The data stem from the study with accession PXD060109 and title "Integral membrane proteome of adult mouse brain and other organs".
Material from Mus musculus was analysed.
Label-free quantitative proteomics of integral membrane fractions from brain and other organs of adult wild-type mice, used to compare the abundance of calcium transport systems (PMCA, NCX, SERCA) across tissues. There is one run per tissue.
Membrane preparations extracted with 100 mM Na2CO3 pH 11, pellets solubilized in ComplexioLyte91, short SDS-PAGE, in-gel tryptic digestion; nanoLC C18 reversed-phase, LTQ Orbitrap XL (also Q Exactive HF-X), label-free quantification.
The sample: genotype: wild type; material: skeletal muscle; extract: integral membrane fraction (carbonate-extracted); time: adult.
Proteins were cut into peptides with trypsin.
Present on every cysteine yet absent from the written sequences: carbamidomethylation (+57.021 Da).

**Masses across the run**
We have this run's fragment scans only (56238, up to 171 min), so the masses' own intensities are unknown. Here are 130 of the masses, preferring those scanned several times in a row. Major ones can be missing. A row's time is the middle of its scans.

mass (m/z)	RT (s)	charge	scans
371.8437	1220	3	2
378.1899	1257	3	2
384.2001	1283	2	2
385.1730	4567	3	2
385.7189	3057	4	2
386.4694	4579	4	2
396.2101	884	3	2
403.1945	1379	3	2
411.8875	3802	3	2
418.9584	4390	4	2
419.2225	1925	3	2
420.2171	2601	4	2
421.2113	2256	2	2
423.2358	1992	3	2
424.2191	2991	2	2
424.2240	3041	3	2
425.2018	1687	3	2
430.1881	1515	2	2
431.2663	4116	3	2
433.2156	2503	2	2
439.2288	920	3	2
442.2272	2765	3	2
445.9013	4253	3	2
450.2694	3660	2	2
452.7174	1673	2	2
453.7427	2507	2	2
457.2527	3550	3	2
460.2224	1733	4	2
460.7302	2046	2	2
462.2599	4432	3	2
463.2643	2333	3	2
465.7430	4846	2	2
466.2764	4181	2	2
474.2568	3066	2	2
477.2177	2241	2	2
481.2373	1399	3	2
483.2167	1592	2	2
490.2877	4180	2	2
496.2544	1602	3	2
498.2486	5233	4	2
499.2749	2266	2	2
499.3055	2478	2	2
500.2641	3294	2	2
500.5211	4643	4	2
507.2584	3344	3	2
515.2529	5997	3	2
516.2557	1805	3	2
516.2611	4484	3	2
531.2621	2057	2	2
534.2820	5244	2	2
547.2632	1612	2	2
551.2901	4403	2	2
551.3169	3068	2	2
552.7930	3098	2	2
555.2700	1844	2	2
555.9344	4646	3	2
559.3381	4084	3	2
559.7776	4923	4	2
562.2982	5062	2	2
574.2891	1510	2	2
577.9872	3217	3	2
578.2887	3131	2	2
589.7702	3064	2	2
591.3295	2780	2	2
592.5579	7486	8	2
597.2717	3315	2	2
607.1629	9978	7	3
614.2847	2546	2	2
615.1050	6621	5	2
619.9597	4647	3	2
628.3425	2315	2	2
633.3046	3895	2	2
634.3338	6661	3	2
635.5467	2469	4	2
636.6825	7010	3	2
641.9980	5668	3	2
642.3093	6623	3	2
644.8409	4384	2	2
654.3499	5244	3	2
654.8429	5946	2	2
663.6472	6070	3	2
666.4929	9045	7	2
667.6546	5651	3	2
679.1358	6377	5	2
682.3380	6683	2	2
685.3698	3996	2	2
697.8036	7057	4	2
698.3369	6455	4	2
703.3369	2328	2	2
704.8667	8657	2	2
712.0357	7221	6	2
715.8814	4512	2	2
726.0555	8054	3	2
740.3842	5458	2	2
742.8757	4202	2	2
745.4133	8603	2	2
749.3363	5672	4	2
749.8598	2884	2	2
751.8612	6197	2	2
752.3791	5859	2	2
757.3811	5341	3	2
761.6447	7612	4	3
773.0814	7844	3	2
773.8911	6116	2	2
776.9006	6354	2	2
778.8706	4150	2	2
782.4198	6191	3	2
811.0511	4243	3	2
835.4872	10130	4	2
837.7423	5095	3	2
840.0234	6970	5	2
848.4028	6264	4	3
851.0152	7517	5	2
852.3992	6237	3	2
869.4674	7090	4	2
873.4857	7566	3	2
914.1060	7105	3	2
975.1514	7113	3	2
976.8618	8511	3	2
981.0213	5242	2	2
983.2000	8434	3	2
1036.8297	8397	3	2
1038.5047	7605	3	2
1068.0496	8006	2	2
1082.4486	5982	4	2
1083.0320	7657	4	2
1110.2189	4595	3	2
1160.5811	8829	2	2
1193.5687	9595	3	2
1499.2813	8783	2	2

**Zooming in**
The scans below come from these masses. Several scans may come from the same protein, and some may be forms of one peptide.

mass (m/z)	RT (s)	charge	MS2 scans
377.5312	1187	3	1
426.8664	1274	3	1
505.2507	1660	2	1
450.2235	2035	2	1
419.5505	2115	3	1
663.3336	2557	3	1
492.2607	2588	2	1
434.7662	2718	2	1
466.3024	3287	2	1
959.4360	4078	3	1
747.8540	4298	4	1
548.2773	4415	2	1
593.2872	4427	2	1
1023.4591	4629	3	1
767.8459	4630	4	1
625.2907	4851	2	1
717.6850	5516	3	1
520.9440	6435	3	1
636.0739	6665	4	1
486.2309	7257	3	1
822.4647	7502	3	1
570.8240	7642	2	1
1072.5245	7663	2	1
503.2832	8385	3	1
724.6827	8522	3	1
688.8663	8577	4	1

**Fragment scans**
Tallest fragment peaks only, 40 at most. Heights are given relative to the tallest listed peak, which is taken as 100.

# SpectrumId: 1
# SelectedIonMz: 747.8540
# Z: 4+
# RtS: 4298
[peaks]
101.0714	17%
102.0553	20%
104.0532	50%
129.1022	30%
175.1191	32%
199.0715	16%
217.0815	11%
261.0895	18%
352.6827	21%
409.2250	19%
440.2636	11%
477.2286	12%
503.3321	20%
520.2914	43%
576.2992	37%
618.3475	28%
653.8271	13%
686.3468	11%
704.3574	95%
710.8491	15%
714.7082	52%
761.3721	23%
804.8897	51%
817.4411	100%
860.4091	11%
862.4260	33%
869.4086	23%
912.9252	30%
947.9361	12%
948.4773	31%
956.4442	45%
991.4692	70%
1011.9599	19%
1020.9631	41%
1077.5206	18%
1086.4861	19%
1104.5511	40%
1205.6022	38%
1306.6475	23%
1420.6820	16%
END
Possible identities:
1. KSSSSVQLMESSESTNTTIEDEDTKVR (confidence 0.99)
Source protein: a variant or close relative of Calcium/calmodulin-dependent protein kinase type II subunit alpha (Camk2a, P11798)
Identified fragments:
mz,ion
101.0714,imm. Q
102.0553,imm. E
104.0532,imm. M
175.1191,y1
199.0715,internal ES-H2O
217.0815,internal ES
261.0895,internal ME
352.6827,b7²⁺
409.2250,b8²⁺
477.2286,b5
503.3321,y4
576.2992,b6
653.8271,y11²⁺
686.3468,b7-H2O
704.3574,b7
710.8491,y12²⁺
761.3721,y13²⁺
804.8897,y14²⁺
817.4411,b8
860.4091,y15-H2O²⁺
862.4260,y7
869.4086,y15²⁺
912.9252,y16²⁺
947.9361,y17-NH3²⁺
948.4773,b9
956.4442,y17²⁺
991.4692,y8
1011.9599,y18-H2O²⁺
1020.9631,y18²⁺
1077.5206,b10
1086.4861,y19²⁺
1104.5511,y9
1205.6022,y10
1306.6475,y11
1420.6820,y12

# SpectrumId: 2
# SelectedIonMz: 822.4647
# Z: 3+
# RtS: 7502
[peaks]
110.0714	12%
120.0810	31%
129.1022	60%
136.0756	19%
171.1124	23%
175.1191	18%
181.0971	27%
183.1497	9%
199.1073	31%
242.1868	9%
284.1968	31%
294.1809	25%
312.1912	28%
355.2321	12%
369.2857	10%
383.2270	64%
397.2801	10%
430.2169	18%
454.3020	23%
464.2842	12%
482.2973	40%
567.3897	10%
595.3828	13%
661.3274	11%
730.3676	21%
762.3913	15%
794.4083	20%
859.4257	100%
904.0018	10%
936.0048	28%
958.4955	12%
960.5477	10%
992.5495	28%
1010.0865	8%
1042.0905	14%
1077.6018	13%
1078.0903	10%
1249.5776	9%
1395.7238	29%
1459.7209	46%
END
Possible identities:
1. PTLAVIGLIKPLGSM[Oxidation]VPTGETQAR (confidence 0.98)
Source protein: Flavin-containing monooxygenase 1 (Fmo1, P50285)
Identified fragments:
mz,ion
171.1124,a2
175.1191,y1
181.0971,b2-H2O
199.1073,b2
242.1868,internal IK
284.1968,a3
294.1809,b3-H2O
312.1912,b3
355.2321,a4
383.2270,b4
397.2801,internal LAVI
430.2169,y8²⁺
454.3020,a5
464.2842,b5-H2O
482.2973,b5
567.3897,a6
595.3828,b6
661.3274,y6
730.3676,y14²⁺
794.4083,y15²⁺
859.4257,y8
904.0018,y18-CH4SO²⁺
936.0048,y18²⁺
958.4955,y9
960.5477,y19-CH4SO²⁺
992.5495,y19²⁺
1010.0865,y20-CH4SO²⁺
1042.0905,y20²⁺
1077.6018,y21²⁺
1249.5776,y12
1395.7238,y14-CH4SO
1459.7209,y14

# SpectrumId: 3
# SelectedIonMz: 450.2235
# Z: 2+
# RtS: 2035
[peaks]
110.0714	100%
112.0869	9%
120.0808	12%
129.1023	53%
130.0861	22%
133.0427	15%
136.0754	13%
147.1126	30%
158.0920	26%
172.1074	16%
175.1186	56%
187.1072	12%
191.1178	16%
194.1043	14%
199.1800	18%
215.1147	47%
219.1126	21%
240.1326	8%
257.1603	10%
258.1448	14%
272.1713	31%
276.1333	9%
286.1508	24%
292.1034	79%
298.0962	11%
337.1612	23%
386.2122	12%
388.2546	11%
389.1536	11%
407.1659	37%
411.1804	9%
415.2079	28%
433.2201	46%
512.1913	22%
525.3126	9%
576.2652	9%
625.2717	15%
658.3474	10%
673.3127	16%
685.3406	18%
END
Possible identities:
1. MQDHLQK (confidence 0.70)
Source protein: Predicted gene, 32916 (Gm32916, A0ABA7IXC5), if the peptide is right
Identified fragments:
mz,ion
110.0714,imm. H
129.1023,y1-H2O
130.0861,y1-NH3
147.1126,y1
257.1603,y2-H2O
258.1448,y2-NH3
388.2546,y3
512.1913,b4
525.3126,y4
625.2717,b5

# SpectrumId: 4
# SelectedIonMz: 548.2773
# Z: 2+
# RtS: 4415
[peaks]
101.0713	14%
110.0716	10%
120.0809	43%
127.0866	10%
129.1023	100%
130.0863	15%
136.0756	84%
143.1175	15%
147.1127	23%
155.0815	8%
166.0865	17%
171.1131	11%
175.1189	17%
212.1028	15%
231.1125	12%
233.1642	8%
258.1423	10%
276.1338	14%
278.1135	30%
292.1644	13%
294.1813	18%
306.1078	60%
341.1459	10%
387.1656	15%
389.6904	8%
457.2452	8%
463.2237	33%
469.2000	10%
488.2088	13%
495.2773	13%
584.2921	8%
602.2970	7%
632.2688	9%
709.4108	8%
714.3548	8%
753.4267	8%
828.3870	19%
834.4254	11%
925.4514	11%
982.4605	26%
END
Possible identities:
1. LGPNEQYKF (confidence 0.99)
Source protein: Cytochrome c oxidase subunit NDUFA4 (Ndufa4, Q62425)
Identified fragments:
mz,ion
101.0713,imm. Q
120.0809,imm. F
136.0756,imm. Y
143.1175,a2
166.0865,y1
171.1131,b2
294.1813,y2
341.1459,internal PNE
457.2452,y3
463.2237,y7²⁺
632.2688,internal PNEQY
714.3548,y5
828.3870,y6
925.4514,y7
982.4605,y8

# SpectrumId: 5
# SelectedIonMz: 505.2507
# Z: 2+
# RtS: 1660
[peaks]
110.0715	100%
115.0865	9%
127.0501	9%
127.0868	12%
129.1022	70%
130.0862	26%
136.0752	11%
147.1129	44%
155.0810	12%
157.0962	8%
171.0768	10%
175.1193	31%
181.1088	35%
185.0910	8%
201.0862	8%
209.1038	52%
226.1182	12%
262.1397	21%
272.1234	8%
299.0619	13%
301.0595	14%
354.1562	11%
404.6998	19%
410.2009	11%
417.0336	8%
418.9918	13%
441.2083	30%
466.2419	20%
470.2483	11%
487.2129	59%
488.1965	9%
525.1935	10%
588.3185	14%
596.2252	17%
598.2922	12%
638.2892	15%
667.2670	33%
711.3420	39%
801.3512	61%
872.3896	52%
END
Possible identities:
1. ET[Formyl]HEAAPVK (confidence 0.50)
2. [Formyl]-ETHEAAPVK (confidence 0.10)
Source protein: Hexokinase-2 (Hk2, O08528), if the peptide is right
Identified fragments, assuming the first:
mz,ion
110.0715,imm. H
129.1022,y1-H2O
130.0862,y1-NH3
147.1129,y1
272.1234,internal EAA
525.1935,b4
596.2252,b5
667.2670,b6

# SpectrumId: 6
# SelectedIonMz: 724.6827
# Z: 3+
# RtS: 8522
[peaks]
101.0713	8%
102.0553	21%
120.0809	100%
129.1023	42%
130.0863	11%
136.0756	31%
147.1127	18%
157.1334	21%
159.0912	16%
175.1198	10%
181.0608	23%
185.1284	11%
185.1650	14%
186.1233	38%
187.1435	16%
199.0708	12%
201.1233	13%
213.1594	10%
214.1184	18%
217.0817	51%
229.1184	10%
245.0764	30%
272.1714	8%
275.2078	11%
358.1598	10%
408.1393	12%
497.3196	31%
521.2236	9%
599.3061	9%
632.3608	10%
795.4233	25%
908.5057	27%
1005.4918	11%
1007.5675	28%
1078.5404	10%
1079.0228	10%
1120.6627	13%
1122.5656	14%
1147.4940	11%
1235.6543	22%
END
Possible identities:
1. [Formyl]-VTEQLIEAISNGDFESYTK (confidence 0.25)
2. VT[Formyl]EQLIEAISNGDFESYTK (confidence 0.10)
Source protein: Calcium/calmodulin-dependent protein kinase type II subunit alpha (Camk2a, P11798), if the peptide is right
Identified fragments, assuming the first:
mz,ion
101.0713,imm. Q
102.0553,imm. E
120.0809,imm. F
129.1023,y1-H2O
130.0863,y1-NH3
136.0756,imm. Y
147.1127,y1
201.1233,a2
229.1184,b2
358.1598,b3
599.3061,b5
1147.4940,y10

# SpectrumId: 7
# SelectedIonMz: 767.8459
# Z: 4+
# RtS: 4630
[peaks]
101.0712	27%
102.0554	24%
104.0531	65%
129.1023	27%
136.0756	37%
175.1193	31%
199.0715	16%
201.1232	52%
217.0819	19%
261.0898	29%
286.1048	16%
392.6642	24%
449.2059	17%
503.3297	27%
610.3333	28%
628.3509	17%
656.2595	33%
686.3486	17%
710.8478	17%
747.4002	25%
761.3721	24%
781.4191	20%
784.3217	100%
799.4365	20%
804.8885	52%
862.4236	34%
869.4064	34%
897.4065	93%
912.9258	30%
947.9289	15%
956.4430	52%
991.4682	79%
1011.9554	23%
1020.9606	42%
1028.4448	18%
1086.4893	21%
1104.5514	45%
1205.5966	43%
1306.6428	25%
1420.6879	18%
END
Possible identities:
1. KS[Phospho]SSSVQLMESSESTNTTIEDEDTKVR (confidence 0.30)
2. KSSS[Phospho]SVQLMESSESTNTTIEDEDTKVR (confidence 0.25)
3. KSS[Phospho]SSVQLMESSESTNTTIEDEDTKVR (confidence 0.25)
4. KSSSS[Phospho]VQLMESSESTNTTIEDEDTKVR (confidence 0.15)
Source protein: a variant or close relative of Calcium/calmodulin-dependent protein kinase type II subunit alpha (Camk2a, P11798)
Identified fragments, assuming the first:
mz,ion
101.0712,imm. Q
102.0554,imm. E
104.0531,imm. M
175.1193,y1
199.0715,internal ES-H2O
217.0819,internal ES
261.0898,internal ME
392.6642,b7²⁺
449.2059,b8²⁺
503.3297,y4
656.2595,b6
686.3486,b7-H3PO4
710.8478,y12²⁺
747.4002,y6
761.3721,y13²⁺
784.3217,b7
799.4365,b8-H3PO4
804.8885,y14²⁺
862.4236,y7
869.4064,y15²⁺
897.4065,b8
912.9258,y16²⁺
947.9289,y17-NH3²⁺
956.4430,y17²⁺
991.4682,y8
1011.9554,y18-H2O²⁺
1020.9606,y18²⁺
1028.4448,b9
1086.4893,y19²⁺
1104.5514,y9
1205.5966,y10
1306.6428,y11
1420.6879,y12

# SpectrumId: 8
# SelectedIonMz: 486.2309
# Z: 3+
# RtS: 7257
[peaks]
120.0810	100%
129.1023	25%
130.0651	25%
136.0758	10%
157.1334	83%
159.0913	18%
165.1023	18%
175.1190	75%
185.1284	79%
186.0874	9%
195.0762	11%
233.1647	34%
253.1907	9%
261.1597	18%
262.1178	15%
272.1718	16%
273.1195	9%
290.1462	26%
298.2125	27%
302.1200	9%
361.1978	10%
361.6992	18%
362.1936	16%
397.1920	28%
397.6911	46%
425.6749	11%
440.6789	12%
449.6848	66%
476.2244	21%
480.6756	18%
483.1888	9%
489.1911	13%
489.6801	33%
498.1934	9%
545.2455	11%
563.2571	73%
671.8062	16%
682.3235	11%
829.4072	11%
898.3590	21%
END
Possible identities:
1. LALFNPDVSWDR plus an aluminium ion in place of three protons (+23.958 Da), site not determined (confidence 0.90)
Source protein: Cytochrome c oxidase subunit NDUFA4 (Ndufa4, Q62425)
Identified fragments:
mz,ion
120.0810,imm. F
157.1334,a2
159.0913,imm. W
175.1190,y1
185.1284,b2
233.1647,internal LF-CO
261.1597,internal LF
262.1178,internal FN
273.1195,y2-NH3
290.1462,y2
298.2125,b3
440.6789,y7-H2O²⁺
449.6848,y7²⁺
476.2244,y3
498.1934,y8-NH3²⁺
545.2455,y4-H2O
563.2571,y4
898.3590,y7

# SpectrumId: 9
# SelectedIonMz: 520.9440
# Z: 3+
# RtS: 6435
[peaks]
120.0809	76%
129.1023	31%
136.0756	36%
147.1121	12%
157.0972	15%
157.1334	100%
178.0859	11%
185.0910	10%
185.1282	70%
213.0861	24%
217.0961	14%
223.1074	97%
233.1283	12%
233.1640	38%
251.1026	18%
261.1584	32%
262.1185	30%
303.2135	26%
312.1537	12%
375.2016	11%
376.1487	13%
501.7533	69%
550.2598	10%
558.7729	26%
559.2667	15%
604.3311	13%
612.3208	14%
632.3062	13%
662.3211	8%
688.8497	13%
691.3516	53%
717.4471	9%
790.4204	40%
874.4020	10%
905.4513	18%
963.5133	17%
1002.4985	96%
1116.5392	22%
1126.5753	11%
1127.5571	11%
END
Against scan 8, the neutral mass is about 104.14 Da heavier. Recurring here: that scan's b2. Shifted by that mass, divided by the ion's charge: that scan's y7 to 1002.4985 (y8 here), y7²⁺ to 501.7533 (y8²⁺ here).
Possible identities:
1. LALFNPDVSWDRK (confidence 0.99)
Source protein: Cytochrome c oxidase subunit NDUFA4 (Ndufa4, Q62425)
Identified fragments:
mz,ion
120.0809,imm. F
129.1023,y1-H2O
147.1121,y1
157.1334,a2
185.0910,internal PD-CO
185.1282,b2
213.0861,internal PD
233.1640,internal LF-CO
261.1584,internal LF
262.1185,internal FN
303.2135,y2
312.1537,internal PDV
375.2016,internal LFN
501.7533,y8²⁺
550.2598,y9-NH3²⁺
558.7729,y9²⁺
632.3062,y10²⁺
688.8497,y11²⁺
691.3516,y5
790.4204,y6
905.4513,y7
1002.4985,y8
1116.5392,y9

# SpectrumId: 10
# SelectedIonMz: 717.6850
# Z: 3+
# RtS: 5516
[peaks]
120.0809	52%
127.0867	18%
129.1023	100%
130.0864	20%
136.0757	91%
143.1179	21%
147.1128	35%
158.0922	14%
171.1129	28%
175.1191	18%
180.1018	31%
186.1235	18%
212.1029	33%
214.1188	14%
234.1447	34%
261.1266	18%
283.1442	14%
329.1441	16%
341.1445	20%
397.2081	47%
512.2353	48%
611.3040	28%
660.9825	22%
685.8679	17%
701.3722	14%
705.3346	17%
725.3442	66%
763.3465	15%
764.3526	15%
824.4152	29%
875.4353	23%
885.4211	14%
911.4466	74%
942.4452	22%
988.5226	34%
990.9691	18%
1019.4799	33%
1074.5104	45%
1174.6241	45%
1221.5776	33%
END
Relative to scan 4, the neutral mass is about 1055.49 Da heavier. The peaks in common include scan 4's b2. Shifted by that mass, divided by the ion's charge: scan 4's y1 to 1221.5776 (y10 here), y7²⁺ to 990.9691 (y16²⁺ here).
Possible identities:
1. LGPNEQYKFYSVNVDYSK (confidence 0.99)
Source protein: Cytochrome c oxidase subunit NDUFA4 (Ndufa4, Q62425)
Identified fragments:
mz,ion
120.0809,imm. F
129.1023,y1-H2O
130.0864,y1-NH3
136.0757,imm. Y
143.1179,a2
147.1128,y1
171.1129,b2
186.1235,internal VN-CO
212.1029,internal PN
214.1188,internal VN
234.1447,y2
329.1441,internal NVD
341.1445,internal PNE
397.2081,y3
512.2353,y4
611.3040,y5
660.9825,y16³⁺
705.3346,b12-NH3²⁺
725.3442,y6
824.4152,y7
885.4211,y14²⁺
911.4466,y8
942.4452,y15²⁺
990.9691,y16²⁺
1019.4799,y17²⁺
1074.5104,y9
1221.5776,y10

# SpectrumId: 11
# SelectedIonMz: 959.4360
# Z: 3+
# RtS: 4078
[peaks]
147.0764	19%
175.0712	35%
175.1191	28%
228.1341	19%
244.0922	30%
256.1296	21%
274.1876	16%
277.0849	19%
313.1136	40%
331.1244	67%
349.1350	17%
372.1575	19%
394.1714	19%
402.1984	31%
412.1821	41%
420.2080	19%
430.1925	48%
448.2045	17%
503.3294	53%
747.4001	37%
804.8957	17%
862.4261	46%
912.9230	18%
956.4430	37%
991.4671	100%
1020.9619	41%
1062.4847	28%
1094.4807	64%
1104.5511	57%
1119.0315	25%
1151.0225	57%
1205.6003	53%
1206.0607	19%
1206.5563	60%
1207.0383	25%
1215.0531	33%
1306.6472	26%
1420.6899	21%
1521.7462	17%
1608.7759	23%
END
Against scan 1, this peptide measures about 112.10 Da lighter. The peaks in common include that scan's y9, y10, y11, y12, y14²⁺, y16²⁺, y17²⁺ and y18²⁺.
Possible identities:
1. SSSSVQLM[Oxidation]ESSESTNTTIEDEDTKVR (confidence 0.99)
Source protein: a variant or close relative of Calcium/calmodulin-dependent protein kinase type II subunit alpha (Camk2a, P11798)
Identified fragments:
mz,ion
147.0764,a2
175.0712,b2
175.1191,y1
228.1341,internal VQ
244.0922,b3-H2O
274.1876,y2
277.0849,internal M[Oxidation]E
331.1244,b4-H2O
349.1350,b4
402.1984,internal SSVQ
420.2080,a5
430.1925,b5-H2O
448.2045,b5
503.3294,y4
747.4001,y6
804.8957,y14²⁺
862.4261,y7
912.9230,y16²⁺
956.4430,y17²⁺
991.4671,y8
1020.9619,y18²⁺
1062.4847,y19-CH4SO²⁺
1094.4807,y19²⁺
1104.5511,y9
1151.0225,y20²⁺
1205.6003,y10
1215.0531,y21²⁺
1306.6472,y11
1420.6899,y12
1521.7462,y13
1608.7759,y14

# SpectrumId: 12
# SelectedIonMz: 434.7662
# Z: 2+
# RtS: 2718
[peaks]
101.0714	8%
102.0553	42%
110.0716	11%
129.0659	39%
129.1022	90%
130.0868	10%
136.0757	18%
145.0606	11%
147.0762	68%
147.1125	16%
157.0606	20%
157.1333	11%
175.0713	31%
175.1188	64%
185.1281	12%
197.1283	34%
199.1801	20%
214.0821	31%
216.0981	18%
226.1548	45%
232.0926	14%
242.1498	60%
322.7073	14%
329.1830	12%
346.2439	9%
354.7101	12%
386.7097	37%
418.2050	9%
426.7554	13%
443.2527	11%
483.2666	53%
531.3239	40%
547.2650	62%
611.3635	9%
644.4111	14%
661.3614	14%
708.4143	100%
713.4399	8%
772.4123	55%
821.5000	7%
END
Possible identities:
1. [Gln->pyro-Glu]-QILGQAKK (confidence 0.90)
Source protein: Cytochrome c oxidase subunit NDUFA4 (Ndufa4, Q62425)
Identified fragments:
mz,ion
101.0714,imm. Q
129.1022,y1-H2O
130.0868,y1-NH3
147.1125,y1
197.1283,a2
322.7073,y6²⁺
346.2439,y3
531.3239,y5
644.4111,y6

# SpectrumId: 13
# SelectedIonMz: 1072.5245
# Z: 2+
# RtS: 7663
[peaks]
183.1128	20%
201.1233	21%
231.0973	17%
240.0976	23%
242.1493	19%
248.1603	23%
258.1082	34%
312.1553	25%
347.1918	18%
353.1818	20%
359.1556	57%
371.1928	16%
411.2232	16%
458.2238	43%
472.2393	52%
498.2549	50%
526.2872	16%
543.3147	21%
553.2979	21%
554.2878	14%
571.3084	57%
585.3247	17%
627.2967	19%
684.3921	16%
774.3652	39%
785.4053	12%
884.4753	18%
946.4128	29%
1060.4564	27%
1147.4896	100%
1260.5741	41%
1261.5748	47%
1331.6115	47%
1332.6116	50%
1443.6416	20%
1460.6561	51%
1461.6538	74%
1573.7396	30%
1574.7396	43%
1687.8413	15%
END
Possible identities:
1. VTEQLIEAISNGDFESYTK (confidence 0.99)
Source protein: Calcium/calmodulin-dependent protein kinase type II subunit alpha (Camk2a, P11798)
Identified fragments:
mz,ion
183.1128,b2-H2O
201.1233,b2
231.0973,internal TE
240.0976,internal EQ-H2O
242.1493,internal QL
248.1603,y2
258.1082,internal EQ
312.1553,b3-H2O
353.1818,internal EQL-H2O
359.1556,internal TEQ
371.1928,internal EQL
411.2232,y3
458.2238,b4
472.2393,internal TEQL
498.2549,y4
543.3147,a5
553.2979,b5-H2O
571.3084,b5
627.2967,y5
684.3921,b6
774.3652,y6
884.4753,b8
946.4128,y8
1060.4564,y9
1147.4896,y10
1260.5741,y11
1261.5748,y11 iso1
1331.6115,y12
1332.6116,y12 iso1
1460.6561,y13
1461.6538,y13 iso1
1573.7396,y14
1574.7396,y14 iso1

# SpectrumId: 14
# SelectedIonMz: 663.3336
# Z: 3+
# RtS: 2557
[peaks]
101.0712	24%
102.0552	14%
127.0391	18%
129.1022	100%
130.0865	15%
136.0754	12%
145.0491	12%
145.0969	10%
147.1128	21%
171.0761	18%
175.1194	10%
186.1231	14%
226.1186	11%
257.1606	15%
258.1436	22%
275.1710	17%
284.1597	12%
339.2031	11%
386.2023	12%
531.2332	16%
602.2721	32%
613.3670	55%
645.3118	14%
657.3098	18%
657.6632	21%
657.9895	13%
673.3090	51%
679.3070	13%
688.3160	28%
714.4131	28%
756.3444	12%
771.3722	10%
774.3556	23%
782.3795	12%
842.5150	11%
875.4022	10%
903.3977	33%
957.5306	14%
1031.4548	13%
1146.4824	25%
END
Possible identities: none found

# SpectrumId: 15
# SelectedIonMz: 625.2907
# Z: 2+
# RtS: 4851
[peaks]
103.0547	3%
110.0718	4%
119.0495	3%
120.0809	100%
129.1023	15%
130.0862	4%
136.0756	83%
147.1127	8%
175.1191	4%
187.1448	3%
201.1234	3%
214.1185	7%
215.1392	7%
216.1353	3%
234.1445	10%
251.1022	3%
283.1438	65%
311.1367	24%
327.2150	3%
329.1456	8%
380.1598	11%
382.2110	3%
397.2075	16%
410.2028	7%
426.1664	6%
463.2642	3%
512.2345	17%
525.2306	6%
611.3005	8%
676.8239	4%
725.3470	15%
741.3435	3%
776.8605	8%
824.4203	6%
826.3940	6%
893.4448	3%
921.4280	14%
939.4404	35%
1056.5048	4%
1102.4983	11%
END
Against scan 10, the neutral mass is about 901.47 Da lighter. Shared peaks include that scan's y1, y2, y3, y4, y5, y6 and y7.
Possible identities:
1. FYS[Formyl]VNVDYSK (confidence 0.90)
Source protein: Cytochrome c oxidase subunit NDUFA4 (Ndufa4, Q62425)
Identified fragments:
mz,ion
120.0809,imm. F
129.1023,y1-H2O
130.0862,y1-NH3
136.0756,imm. Y
147.1127,y1
214.1185,internal VN
216.1353,y2-H2O
234.1445,y2
251.1022,internal YS
283.1438,a2
311.1367,b2
329.1456,internal S[Formyl]VN
397.2075,y3
426.1664,b3
512.2345,y4
525.2306,b4
611.3005,y5
725.3470,y6
824.4203,y7
921.4280,y8-H2O
939.4404,y8
1102.4983,y9

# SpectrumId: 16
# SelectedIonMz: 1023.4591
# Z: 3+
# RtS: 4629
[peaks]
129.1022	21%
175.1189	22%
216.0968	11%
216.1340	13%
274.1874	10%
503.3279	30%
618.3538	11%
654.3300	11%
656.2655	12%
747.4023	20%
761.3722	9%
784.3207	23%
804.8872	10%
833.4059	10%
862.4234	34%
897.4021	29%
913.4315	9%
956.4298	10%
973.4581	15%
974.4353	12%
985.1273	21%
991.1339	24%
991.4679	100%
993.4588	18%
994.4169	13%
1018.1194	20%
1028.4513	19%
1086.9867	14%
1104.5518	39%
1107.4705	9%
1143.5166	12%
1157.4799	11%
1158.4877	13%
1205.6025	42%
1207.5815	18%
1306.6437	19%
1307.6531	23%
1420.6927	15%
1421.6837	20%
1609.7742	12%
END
Possible identities:
1. KSS[Phospho]SSVQLMESSESTNTTIEDEDTKVR (confidence 0.35)
2. KSSS[Phospho]SVQLMESSESTNTTIEDEDTKVR (confidence 0.35)
3. KSSSS[Phospho]VQLMESSESTNTTIEDEDTKVR (confidence 0.15)
4. KS[Phospho]SSSVQLMESSESTNTTIEDEDTKVR (confidence 0.10)
Source protein: a variant or close relative of Calcium/calmodulin-dependent protein kinase type II subunit alpha (Camk2a, P11798)
Identified fragments, assuming the first:
mz,ion
175.1189,y1
216.0968,internal TN
216.1340,b2
274.1874,y2
503.3279,y4
618.3538,y5
656.2655,b6
747.4023,y6
761.3722,y13²⁺
784.3207,b7
804.8872,y14²⁺
862.4234,y7
897.4021,b8
956.4298,y17²⁺
973.4581,y8-H2O
974.4353,y8-NH3
991.4679,y8
1028.4513,b9
1104.5518,y9
1157.4799,b10
1158.4877,b10 iso1
1205.6025,y10
1306.6437,y11
1307.6531,y11 iso1
1420.6927,y12

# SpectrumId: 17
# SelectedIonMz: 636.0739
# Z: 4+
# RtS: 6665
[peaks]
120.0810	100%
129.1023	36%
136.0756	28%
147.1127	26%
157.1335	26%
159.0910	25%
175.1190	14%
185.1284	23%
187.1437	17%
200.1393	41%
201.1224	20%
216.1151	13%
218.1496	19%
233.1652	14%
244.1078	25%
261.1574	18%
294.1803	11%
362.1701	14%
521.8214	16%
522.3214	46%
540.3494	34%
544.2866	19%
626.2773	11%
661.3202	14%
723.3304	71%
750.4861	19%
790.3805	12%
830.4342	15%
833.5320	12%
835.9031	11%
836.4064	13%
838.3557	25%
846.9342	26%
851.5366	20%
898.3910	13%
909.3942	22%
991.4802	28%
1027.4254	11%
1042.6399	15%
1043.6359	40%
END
Possible identities:
1. LALFNPDVSWDRKNNPEPWNK with an M+1 precursor (confidence 0.90)
Source protein: Cytochrome c oxidase subunit NDUFA4 (Ndufa4, Q62425)
Identified fragments:
mz,ion
120.0810,imm. F
129.1023,y1-H2O
147.1127,y1
157.1335,a2
159.0910,imm. W
185.1284,b2
261.1574,y2
544.2866,y4
661.3202,y16³⁺
835.9031,y13²⁺
836.4064,y13²⁺ iso1
991.4802,y16²⁺

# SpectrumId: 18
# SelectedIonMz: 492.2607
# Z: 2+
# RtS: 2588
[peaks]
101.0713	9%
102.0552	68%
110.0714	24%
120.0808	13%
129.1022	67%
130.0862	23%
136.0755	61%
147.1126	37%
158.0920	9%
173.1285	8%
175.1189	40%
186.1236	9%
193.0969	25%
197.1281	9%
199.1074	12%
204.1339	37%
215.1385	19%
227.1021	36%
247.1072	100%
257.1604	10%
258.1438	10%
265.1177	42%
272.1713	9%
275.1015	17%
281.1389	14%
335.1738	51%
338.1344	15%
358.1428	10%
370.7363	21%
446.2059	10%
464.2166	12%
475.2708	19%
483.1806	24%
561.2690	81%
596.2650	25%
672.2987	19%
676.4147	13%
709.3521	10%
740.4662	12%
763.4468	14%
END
Possible identities:
1. S[Formyl]THEILQK (confidence 0.15)
2. ST[Formyl]HEILQK (confidence 0.10)
3. [Formyl]-STHEILQK (confidence 0.10)
Source protein: Phosphorylase b kinase regulatory subunit beta (Phkb, Q7TSH2), if the peptide is right
Identified fragments, assuming the first:
mz,ion
101.0713,imm. Q
102.0552,imm. E
110.0714,imm. H
129.1022,y1-H2O
130.0862,y1-NH3
147.1126,y1
257.1604,y2-H2O
258.1438,y2-NH3
483.1806,b4
596.2650,b5
709.3521,b6

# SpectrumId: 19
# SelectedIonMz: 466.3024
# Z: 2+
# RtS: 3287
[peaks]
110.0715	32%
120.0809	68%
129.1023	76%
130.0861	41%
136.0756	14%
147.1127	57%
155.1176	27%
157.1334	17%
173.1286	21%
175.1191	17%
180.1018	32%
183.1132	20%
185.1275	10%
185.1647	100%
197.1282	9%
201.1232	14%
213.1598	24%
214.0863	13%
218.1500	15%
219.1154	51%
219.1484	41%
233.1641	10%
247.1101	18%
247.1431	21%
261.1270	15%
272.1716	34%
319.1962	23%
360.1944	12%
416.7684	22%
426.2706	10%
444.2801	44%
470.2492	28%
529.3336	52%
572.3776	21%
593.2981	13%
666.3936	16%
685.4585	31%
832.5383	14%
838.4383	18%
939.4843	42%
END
Possible identities:
1. VFIKPSIK (confidence 0.99)
Source protein: Flavin-containing monooxygenase 1 (Fmo1, P50285)
Identified fragments:
mz,ion
120.0809,imm. F
129.1023,y1-H2O
130.0861,y1-NH3
147.1127,y1
219.1484,a2
247.1431,b2
416.7684,y7²⁺
426.2706,y4-H2O
444.2801,y4
572.3776,y5
685.4585,y6
832.5383,y7
Apparently also in the isolation window: VIM[Oxidation]VTGDHPITAK, charge 3, m/z 466.59; its peaks: b2 213.1598, y2 218.1500, y3 319.1962, b3 360.1944, y5 529.3336, y6 666.3936, y8 838.4383, y9 939.4843

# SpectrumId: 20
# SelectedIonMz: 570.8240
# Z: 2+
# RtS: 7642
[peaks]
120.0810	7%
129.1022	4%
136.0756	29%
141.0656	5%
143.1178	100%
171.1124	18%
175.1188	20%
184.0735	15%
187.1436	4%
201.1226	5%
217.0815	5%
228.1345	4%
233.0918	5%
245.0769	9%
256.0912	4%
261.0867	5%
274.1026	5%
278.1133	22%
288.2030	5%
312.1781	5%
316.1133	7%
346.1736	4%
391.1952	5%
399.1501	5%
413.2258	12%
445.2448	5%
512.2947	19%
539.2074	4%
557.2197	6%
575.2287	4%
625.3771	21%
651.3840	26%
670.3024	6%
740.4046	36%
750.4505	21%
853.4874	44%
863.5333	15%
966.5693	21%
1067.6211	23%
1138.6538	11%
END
Possible identities:
1. YNLVSYLLR (confidence 0.99)
Source protein: Glycerol-3-phosphate acyltransferase 3 (Gpat3, Q8C0N2)
Identified fragments:
mz,ion
136.0756,imm. Y
175.1188,y1
261.0867,b2-NH3
278.1133,b2
288.2030,y2
391.1952,b3
651.3840,y5
750.4505,y6
863.5333,y7
Apparently also in the isolation window: GIGTDEATIIDIVTHR, charge 3, m/z 570.97; its peaks: b2 171.1124, b3 228.1345, y2 312.1781, y3 413.2258, y4 512.2947, y5 625.3771, y6 740.4046, y7 853.4874, y8 966.5693, y9 1067.6211, y10 1138.6538

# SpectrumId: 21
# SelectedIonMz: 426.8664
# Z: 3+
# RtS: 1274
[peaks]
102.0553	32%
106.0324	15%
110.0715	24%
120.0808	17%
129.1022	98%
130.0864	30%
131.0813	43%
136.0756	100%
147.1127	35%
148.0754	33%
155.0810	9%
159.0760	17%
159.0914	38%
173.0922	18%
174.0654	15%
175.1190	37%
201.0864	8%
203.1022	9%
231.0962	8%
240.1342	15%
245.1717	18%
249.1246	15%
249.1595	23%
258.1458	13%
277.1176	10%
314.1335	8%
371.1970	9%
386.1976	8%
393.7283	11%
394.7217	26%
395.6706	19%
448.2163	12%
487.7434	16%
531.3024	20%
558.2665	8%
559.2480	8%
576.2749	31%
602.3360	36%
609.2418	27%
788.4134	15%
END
Possible identities:
1. KEQEPDFEEK (confidence 0.35)
Source protein: Zinc finger CCCH domain-containing protein 18 (Zc3h18, Q0P678), if the peptide is right
Identified fragments:
mz,ion
102.0553,imm. E
120.0808,imm. F
129.1022,y1-H2O
130.0864,y1-NH3
147.1127,y1
203.1022,y3²⁺
240.1342,b2-H2O
249.1246,b4-H2O²⁺
258.1458,b2
386.1976,b3

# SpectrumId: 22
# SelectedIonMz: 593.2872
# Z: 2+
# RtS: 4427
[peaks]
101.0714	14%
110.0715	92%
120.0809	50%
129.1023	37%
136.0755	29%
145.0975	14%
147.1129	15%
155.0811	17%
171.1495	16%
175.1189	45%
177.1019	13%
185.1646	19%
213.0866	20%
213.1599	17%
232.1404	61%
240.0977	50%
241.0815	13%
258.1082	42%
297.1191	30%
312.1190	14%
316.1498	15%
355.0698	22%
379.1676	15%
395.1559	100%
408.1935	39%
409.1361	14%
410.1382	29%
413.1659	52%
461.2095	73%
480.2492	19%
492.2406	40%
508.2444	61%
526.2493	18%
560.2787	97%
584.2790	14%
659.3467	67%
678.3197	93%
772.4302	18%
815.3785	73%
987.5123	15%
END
Possible identities:
1. [Formyl]-AASLHWTSER (confidence 0.85)
Source protein: Succinate dehydrogenase [ubiquinone] cytochrome b small subunit, mitochondrial (Sdhd, Q9CXV1)
Identified fragments:
mz,ion
110.0715,imm. H
175.1189,y1
240.0977,b3-H2O
258.1082,b3
408.1935,y6²⁺
492.2406,y4
584.2790,precursor-H2O²⁺
678.3197,y5
815.3785,y6

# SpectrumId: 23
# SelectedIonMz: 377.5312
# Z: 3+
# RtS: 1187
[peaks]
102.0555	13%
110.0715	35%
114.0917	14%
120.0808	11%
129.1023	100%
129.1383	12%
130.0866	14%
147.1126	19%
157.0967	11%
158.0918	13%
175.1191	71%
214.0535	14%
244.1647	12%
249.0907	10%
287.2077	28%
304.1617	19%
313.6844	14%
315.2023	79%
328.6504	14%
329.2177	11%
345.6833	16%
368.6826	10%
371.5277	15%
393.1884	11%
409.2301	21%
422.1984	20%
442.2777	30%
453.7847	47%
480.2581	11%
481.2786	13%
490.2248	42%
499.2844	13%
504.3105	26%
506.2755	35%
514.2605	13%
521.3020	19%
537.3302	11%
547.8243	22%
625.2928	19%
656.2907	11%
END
Possible identities:
1. [Formyl]-IKENKGEER (confidence 0.25)
2. IKENK[Formyl]GEER (confidence 0.10)
Source protein: Hexokinase-2 (Hk2, O08528), if the peptide is right
Identified fragments, assuming the first:
mz,ion
102.0555,imm. E
114.0917,a1
158.0918,y1-NH3
175.1191,y1
304.1617,y2
371.5277,precursor-H2O³⁺
422.1984,y7-H2O²⁺
490.2248,y4

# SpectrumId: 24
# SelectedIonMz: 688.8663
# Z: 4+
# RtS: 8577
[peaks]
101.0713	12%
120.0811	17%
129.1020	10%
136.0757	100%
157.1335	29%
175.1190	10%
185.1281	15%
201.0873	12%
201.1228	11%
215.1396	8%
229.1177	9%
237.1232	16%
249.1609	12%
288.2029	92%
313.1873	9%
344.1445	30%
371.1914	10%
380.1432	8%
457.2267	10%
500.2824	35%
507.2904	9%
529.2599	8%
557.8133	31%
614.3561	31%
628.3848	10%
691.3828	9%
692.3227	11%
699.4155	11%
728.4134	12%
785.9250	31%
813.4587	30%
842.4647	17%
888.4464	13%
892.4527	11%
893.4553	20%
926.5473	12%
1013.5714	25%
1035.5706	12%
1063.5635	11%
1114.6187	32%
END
Possible identities:
1. ALQTDYITYIDDLLTSINAKPDLR (confidence 0.99)
Source protein: Flavin-containing monooxygenase 1 (Fmo1, P50285)
Identified fragments:
mz,ion
101.0713,imm. Q
136.0757,imm. Y
157.1335,a2
175.1190,y1
185.1281,b2
201.1228,internal SI
215.1396,internal IT
229.1177,internal ID
288.2029,y2
313.1873,b3
344.1445,internal IDD
380.1432,internal TDY
457.2267,internal IDDL
500.2824,y4
507.2904,y9²⁺
529.2599,b5
557.8133,y10²⁺
614.3561,y11²⁺
692.3227,b6
699.4155,y6
728.4134,y13²⁺
785.9250,y14²⁺
813.4587,y7
842.4647,y15²⁺
888.4464,b8-H2O
926.5473,y8
1013.5714,y9
1114.6187,y10

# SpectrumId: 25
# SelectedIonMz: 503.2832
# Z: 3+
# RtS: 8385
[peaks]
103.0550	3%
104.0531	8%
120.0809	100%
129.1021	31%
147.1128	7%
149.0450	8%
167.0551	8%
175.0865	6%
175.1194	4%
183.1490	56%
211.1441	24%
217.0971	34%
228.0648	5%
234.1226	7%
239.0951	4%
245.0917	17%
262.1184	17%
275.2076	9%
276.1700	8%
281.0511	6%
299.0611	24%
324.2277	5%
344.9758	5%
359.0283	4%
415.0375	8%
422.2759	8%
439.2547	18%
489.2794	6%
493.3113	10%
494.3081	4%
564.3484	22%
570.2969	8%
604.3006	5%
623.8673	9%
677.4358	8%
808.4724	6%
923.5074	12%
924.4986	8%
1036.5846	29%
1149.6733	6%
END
Possible identities:
1. FNPILDMLAAFKK (confidence 0.99)
Source protein: Phosphorylase b kinase regulatory subunit beta (Phkb, Q7TSH2)
Identified fragments:
mz,ion
104.0531,imm. M
120.0809,imm. F
129.1021,y1-H2O
147.1128,y1
183.1490,internal PI-CO
211.1441,internal PI
234.1226,a2
245.0917,b2-NH3
262.1184,b2
275.2076,y2
276.1700,internal FK
324.2277,internal PIL
422.2759,y3
439.2547,internal PILD
493.3113,y4
564.3484,y5
570.2969,internal PILDM
623.8673,y11²⁺
677.4358,y6
808.4724,y7
923.5074,y8
1036.5846,y9
1149.6733,y10

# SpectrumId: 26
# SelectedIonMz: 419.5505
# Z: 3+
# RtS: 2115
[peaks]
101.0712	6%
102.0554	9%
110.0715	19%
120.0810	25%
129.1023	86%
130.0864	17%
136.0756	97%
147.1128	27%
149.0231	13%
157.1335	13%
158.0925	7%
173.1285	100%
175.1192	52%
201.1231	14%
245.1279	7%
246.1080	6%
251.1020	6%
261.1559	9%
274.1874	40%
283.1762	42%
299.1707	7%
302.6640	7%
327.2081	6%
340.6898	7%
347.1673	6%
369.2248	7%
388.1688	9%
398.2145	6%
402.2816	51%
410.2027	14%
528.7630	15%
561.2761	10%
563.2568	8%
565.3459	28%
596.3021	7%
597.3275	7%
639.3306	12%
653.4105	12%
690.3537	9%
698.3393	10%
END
Possible identities:
1. SLSGTIHYHNK (confidence 0.99)
Source protein: Glycerol-3-phosphate acyltransferase 3 (Gpat3, Q8C0N2)
Identified fragments:
mz,ion
110.0715,imm. H
129.1023,y1-H2O
130.0864,y1-NH3
136.0756,imm. Y
147.1128,y1
173.1285,a2
201.1231,b2
246.1080,internal SGT
261.1559,y2
398.2145,y3
528.7630,y9²⁺
561.2761,y4
698.3393,y5

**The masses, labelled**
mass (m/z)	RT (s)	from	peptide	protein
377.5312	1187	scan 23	[Formyl]-IKENKGEER (only a guess)	Hk2, if the peptide is right
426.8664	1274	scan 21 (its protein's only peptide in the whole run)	KEQEPDFEEK (only a guess)	Zc3h18, if the peptide is right (rests on one peptide)
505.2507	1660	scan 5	ET[Formyl]HEAAPVK (only a guess)	Hk2, if the peptide is right
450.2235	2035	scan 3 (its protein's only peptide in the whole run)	MQDHLQK (uncertain)	Predicted gene, 32916 (A0ABA7IXC5), if the peptide is right (rests on one peptide)
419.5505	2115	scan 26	SLSGTIHYHNK	Gpat3
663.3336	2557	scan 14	not assigned	-
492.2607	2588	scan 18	S[Formyl]THEILQK (only a guess)	Phkb, if the peptide is right
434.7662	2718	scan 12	[Gln->pyro-Glu]-QILGQAKK	Ndufa4
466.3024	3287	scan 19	VFIKPSIK	Fmo1
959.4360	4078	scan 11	SSSSVQLM[Oxidation]ESSESTNTTIEDEDTKVR	a variant or close relative of Camk2a
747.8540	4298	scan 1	KSSSSVQLMESSESTNTTIEDEDTKVR	a variant or close relative of Camk2a
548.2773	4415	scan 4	LGPNEQYKF	Ndufa4
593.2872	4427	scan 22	[Formyl]-AASLHWTSER	Sdhd
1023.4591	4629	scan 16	KSS[Phospho]SSVQLMESSESTNTTIEDEDTKVR (site uncertain)	a variant or close relative of Camk2a
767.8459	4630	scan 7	KS[Phospho]SSSVQLMESSESTNTTIEDEDTKVR (site uncertain)	a variant or close relative of Camk2a
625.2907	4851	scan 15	FYS[Formyl]VNVDYSK	Ndufa4
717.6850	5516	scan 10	LGPNEQYKFYSVNVDYSK	Ndufa4
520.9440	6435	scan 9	LALFNPDVSWDRK	Ndufa4
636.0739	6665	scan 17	LALFNPDVSWDRKNNPEPWNK with an M+1 precursor	Ndufa4
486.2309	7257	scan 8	LALFNPDVSWDR, carrying an aluminium ion in place of three protons (+23.958 Da) at an undetermined site	Ndufa4
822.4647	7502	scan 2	PTLAVIGLIKPLGSM[Oxidation]VPTGETQAR	Fmo1
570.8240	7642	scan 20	YNLVSYLLR	Gpat3
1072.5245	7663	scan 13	VTEQLIEAISNGDFESYTK	Camk2a
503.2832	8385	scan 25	FNPILDMLAAFKK	Phkb
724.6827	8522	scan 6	[Formyl]-VTEQLIEAISNGDFESYTK (only a guess)	Camk2a, if the peptide is right
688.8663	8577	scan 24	ALQTDYITYIDDLLTSINAKPDLR	Fmo1

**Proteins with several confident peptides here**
- Scans 1, 7, 11, 13 and 16: 3 peptides of Calcium/calmodulin-dependent protein kinase type II subunit alpha (Camk2a, P11798) or of its close relatives. Scan 6 may belong here too.
- Scans 2, 19 and 24: 3 peptides of Flavin-containing monooxygenase 1 (Fmo1, P50285). These scans cover residues 297-304, 364-387 and 427-450 of its 532 residues.
- Scans 4, 8, 9, 10, 12, 15 and 17: 7 peptides of Cytochrome c oxidase subunit NDUFA4 (Ndufa4, Q62425). These scans cover residues 4-11 and 36-74 of its 82 residues.
- Scans 20 and 26: 2 peptides of Glycerol-3-phosphate acyltransferase 3 (Gpat3, Q8C0N2). These scans cover residues 205-215 and 347-355 of its 438 residues.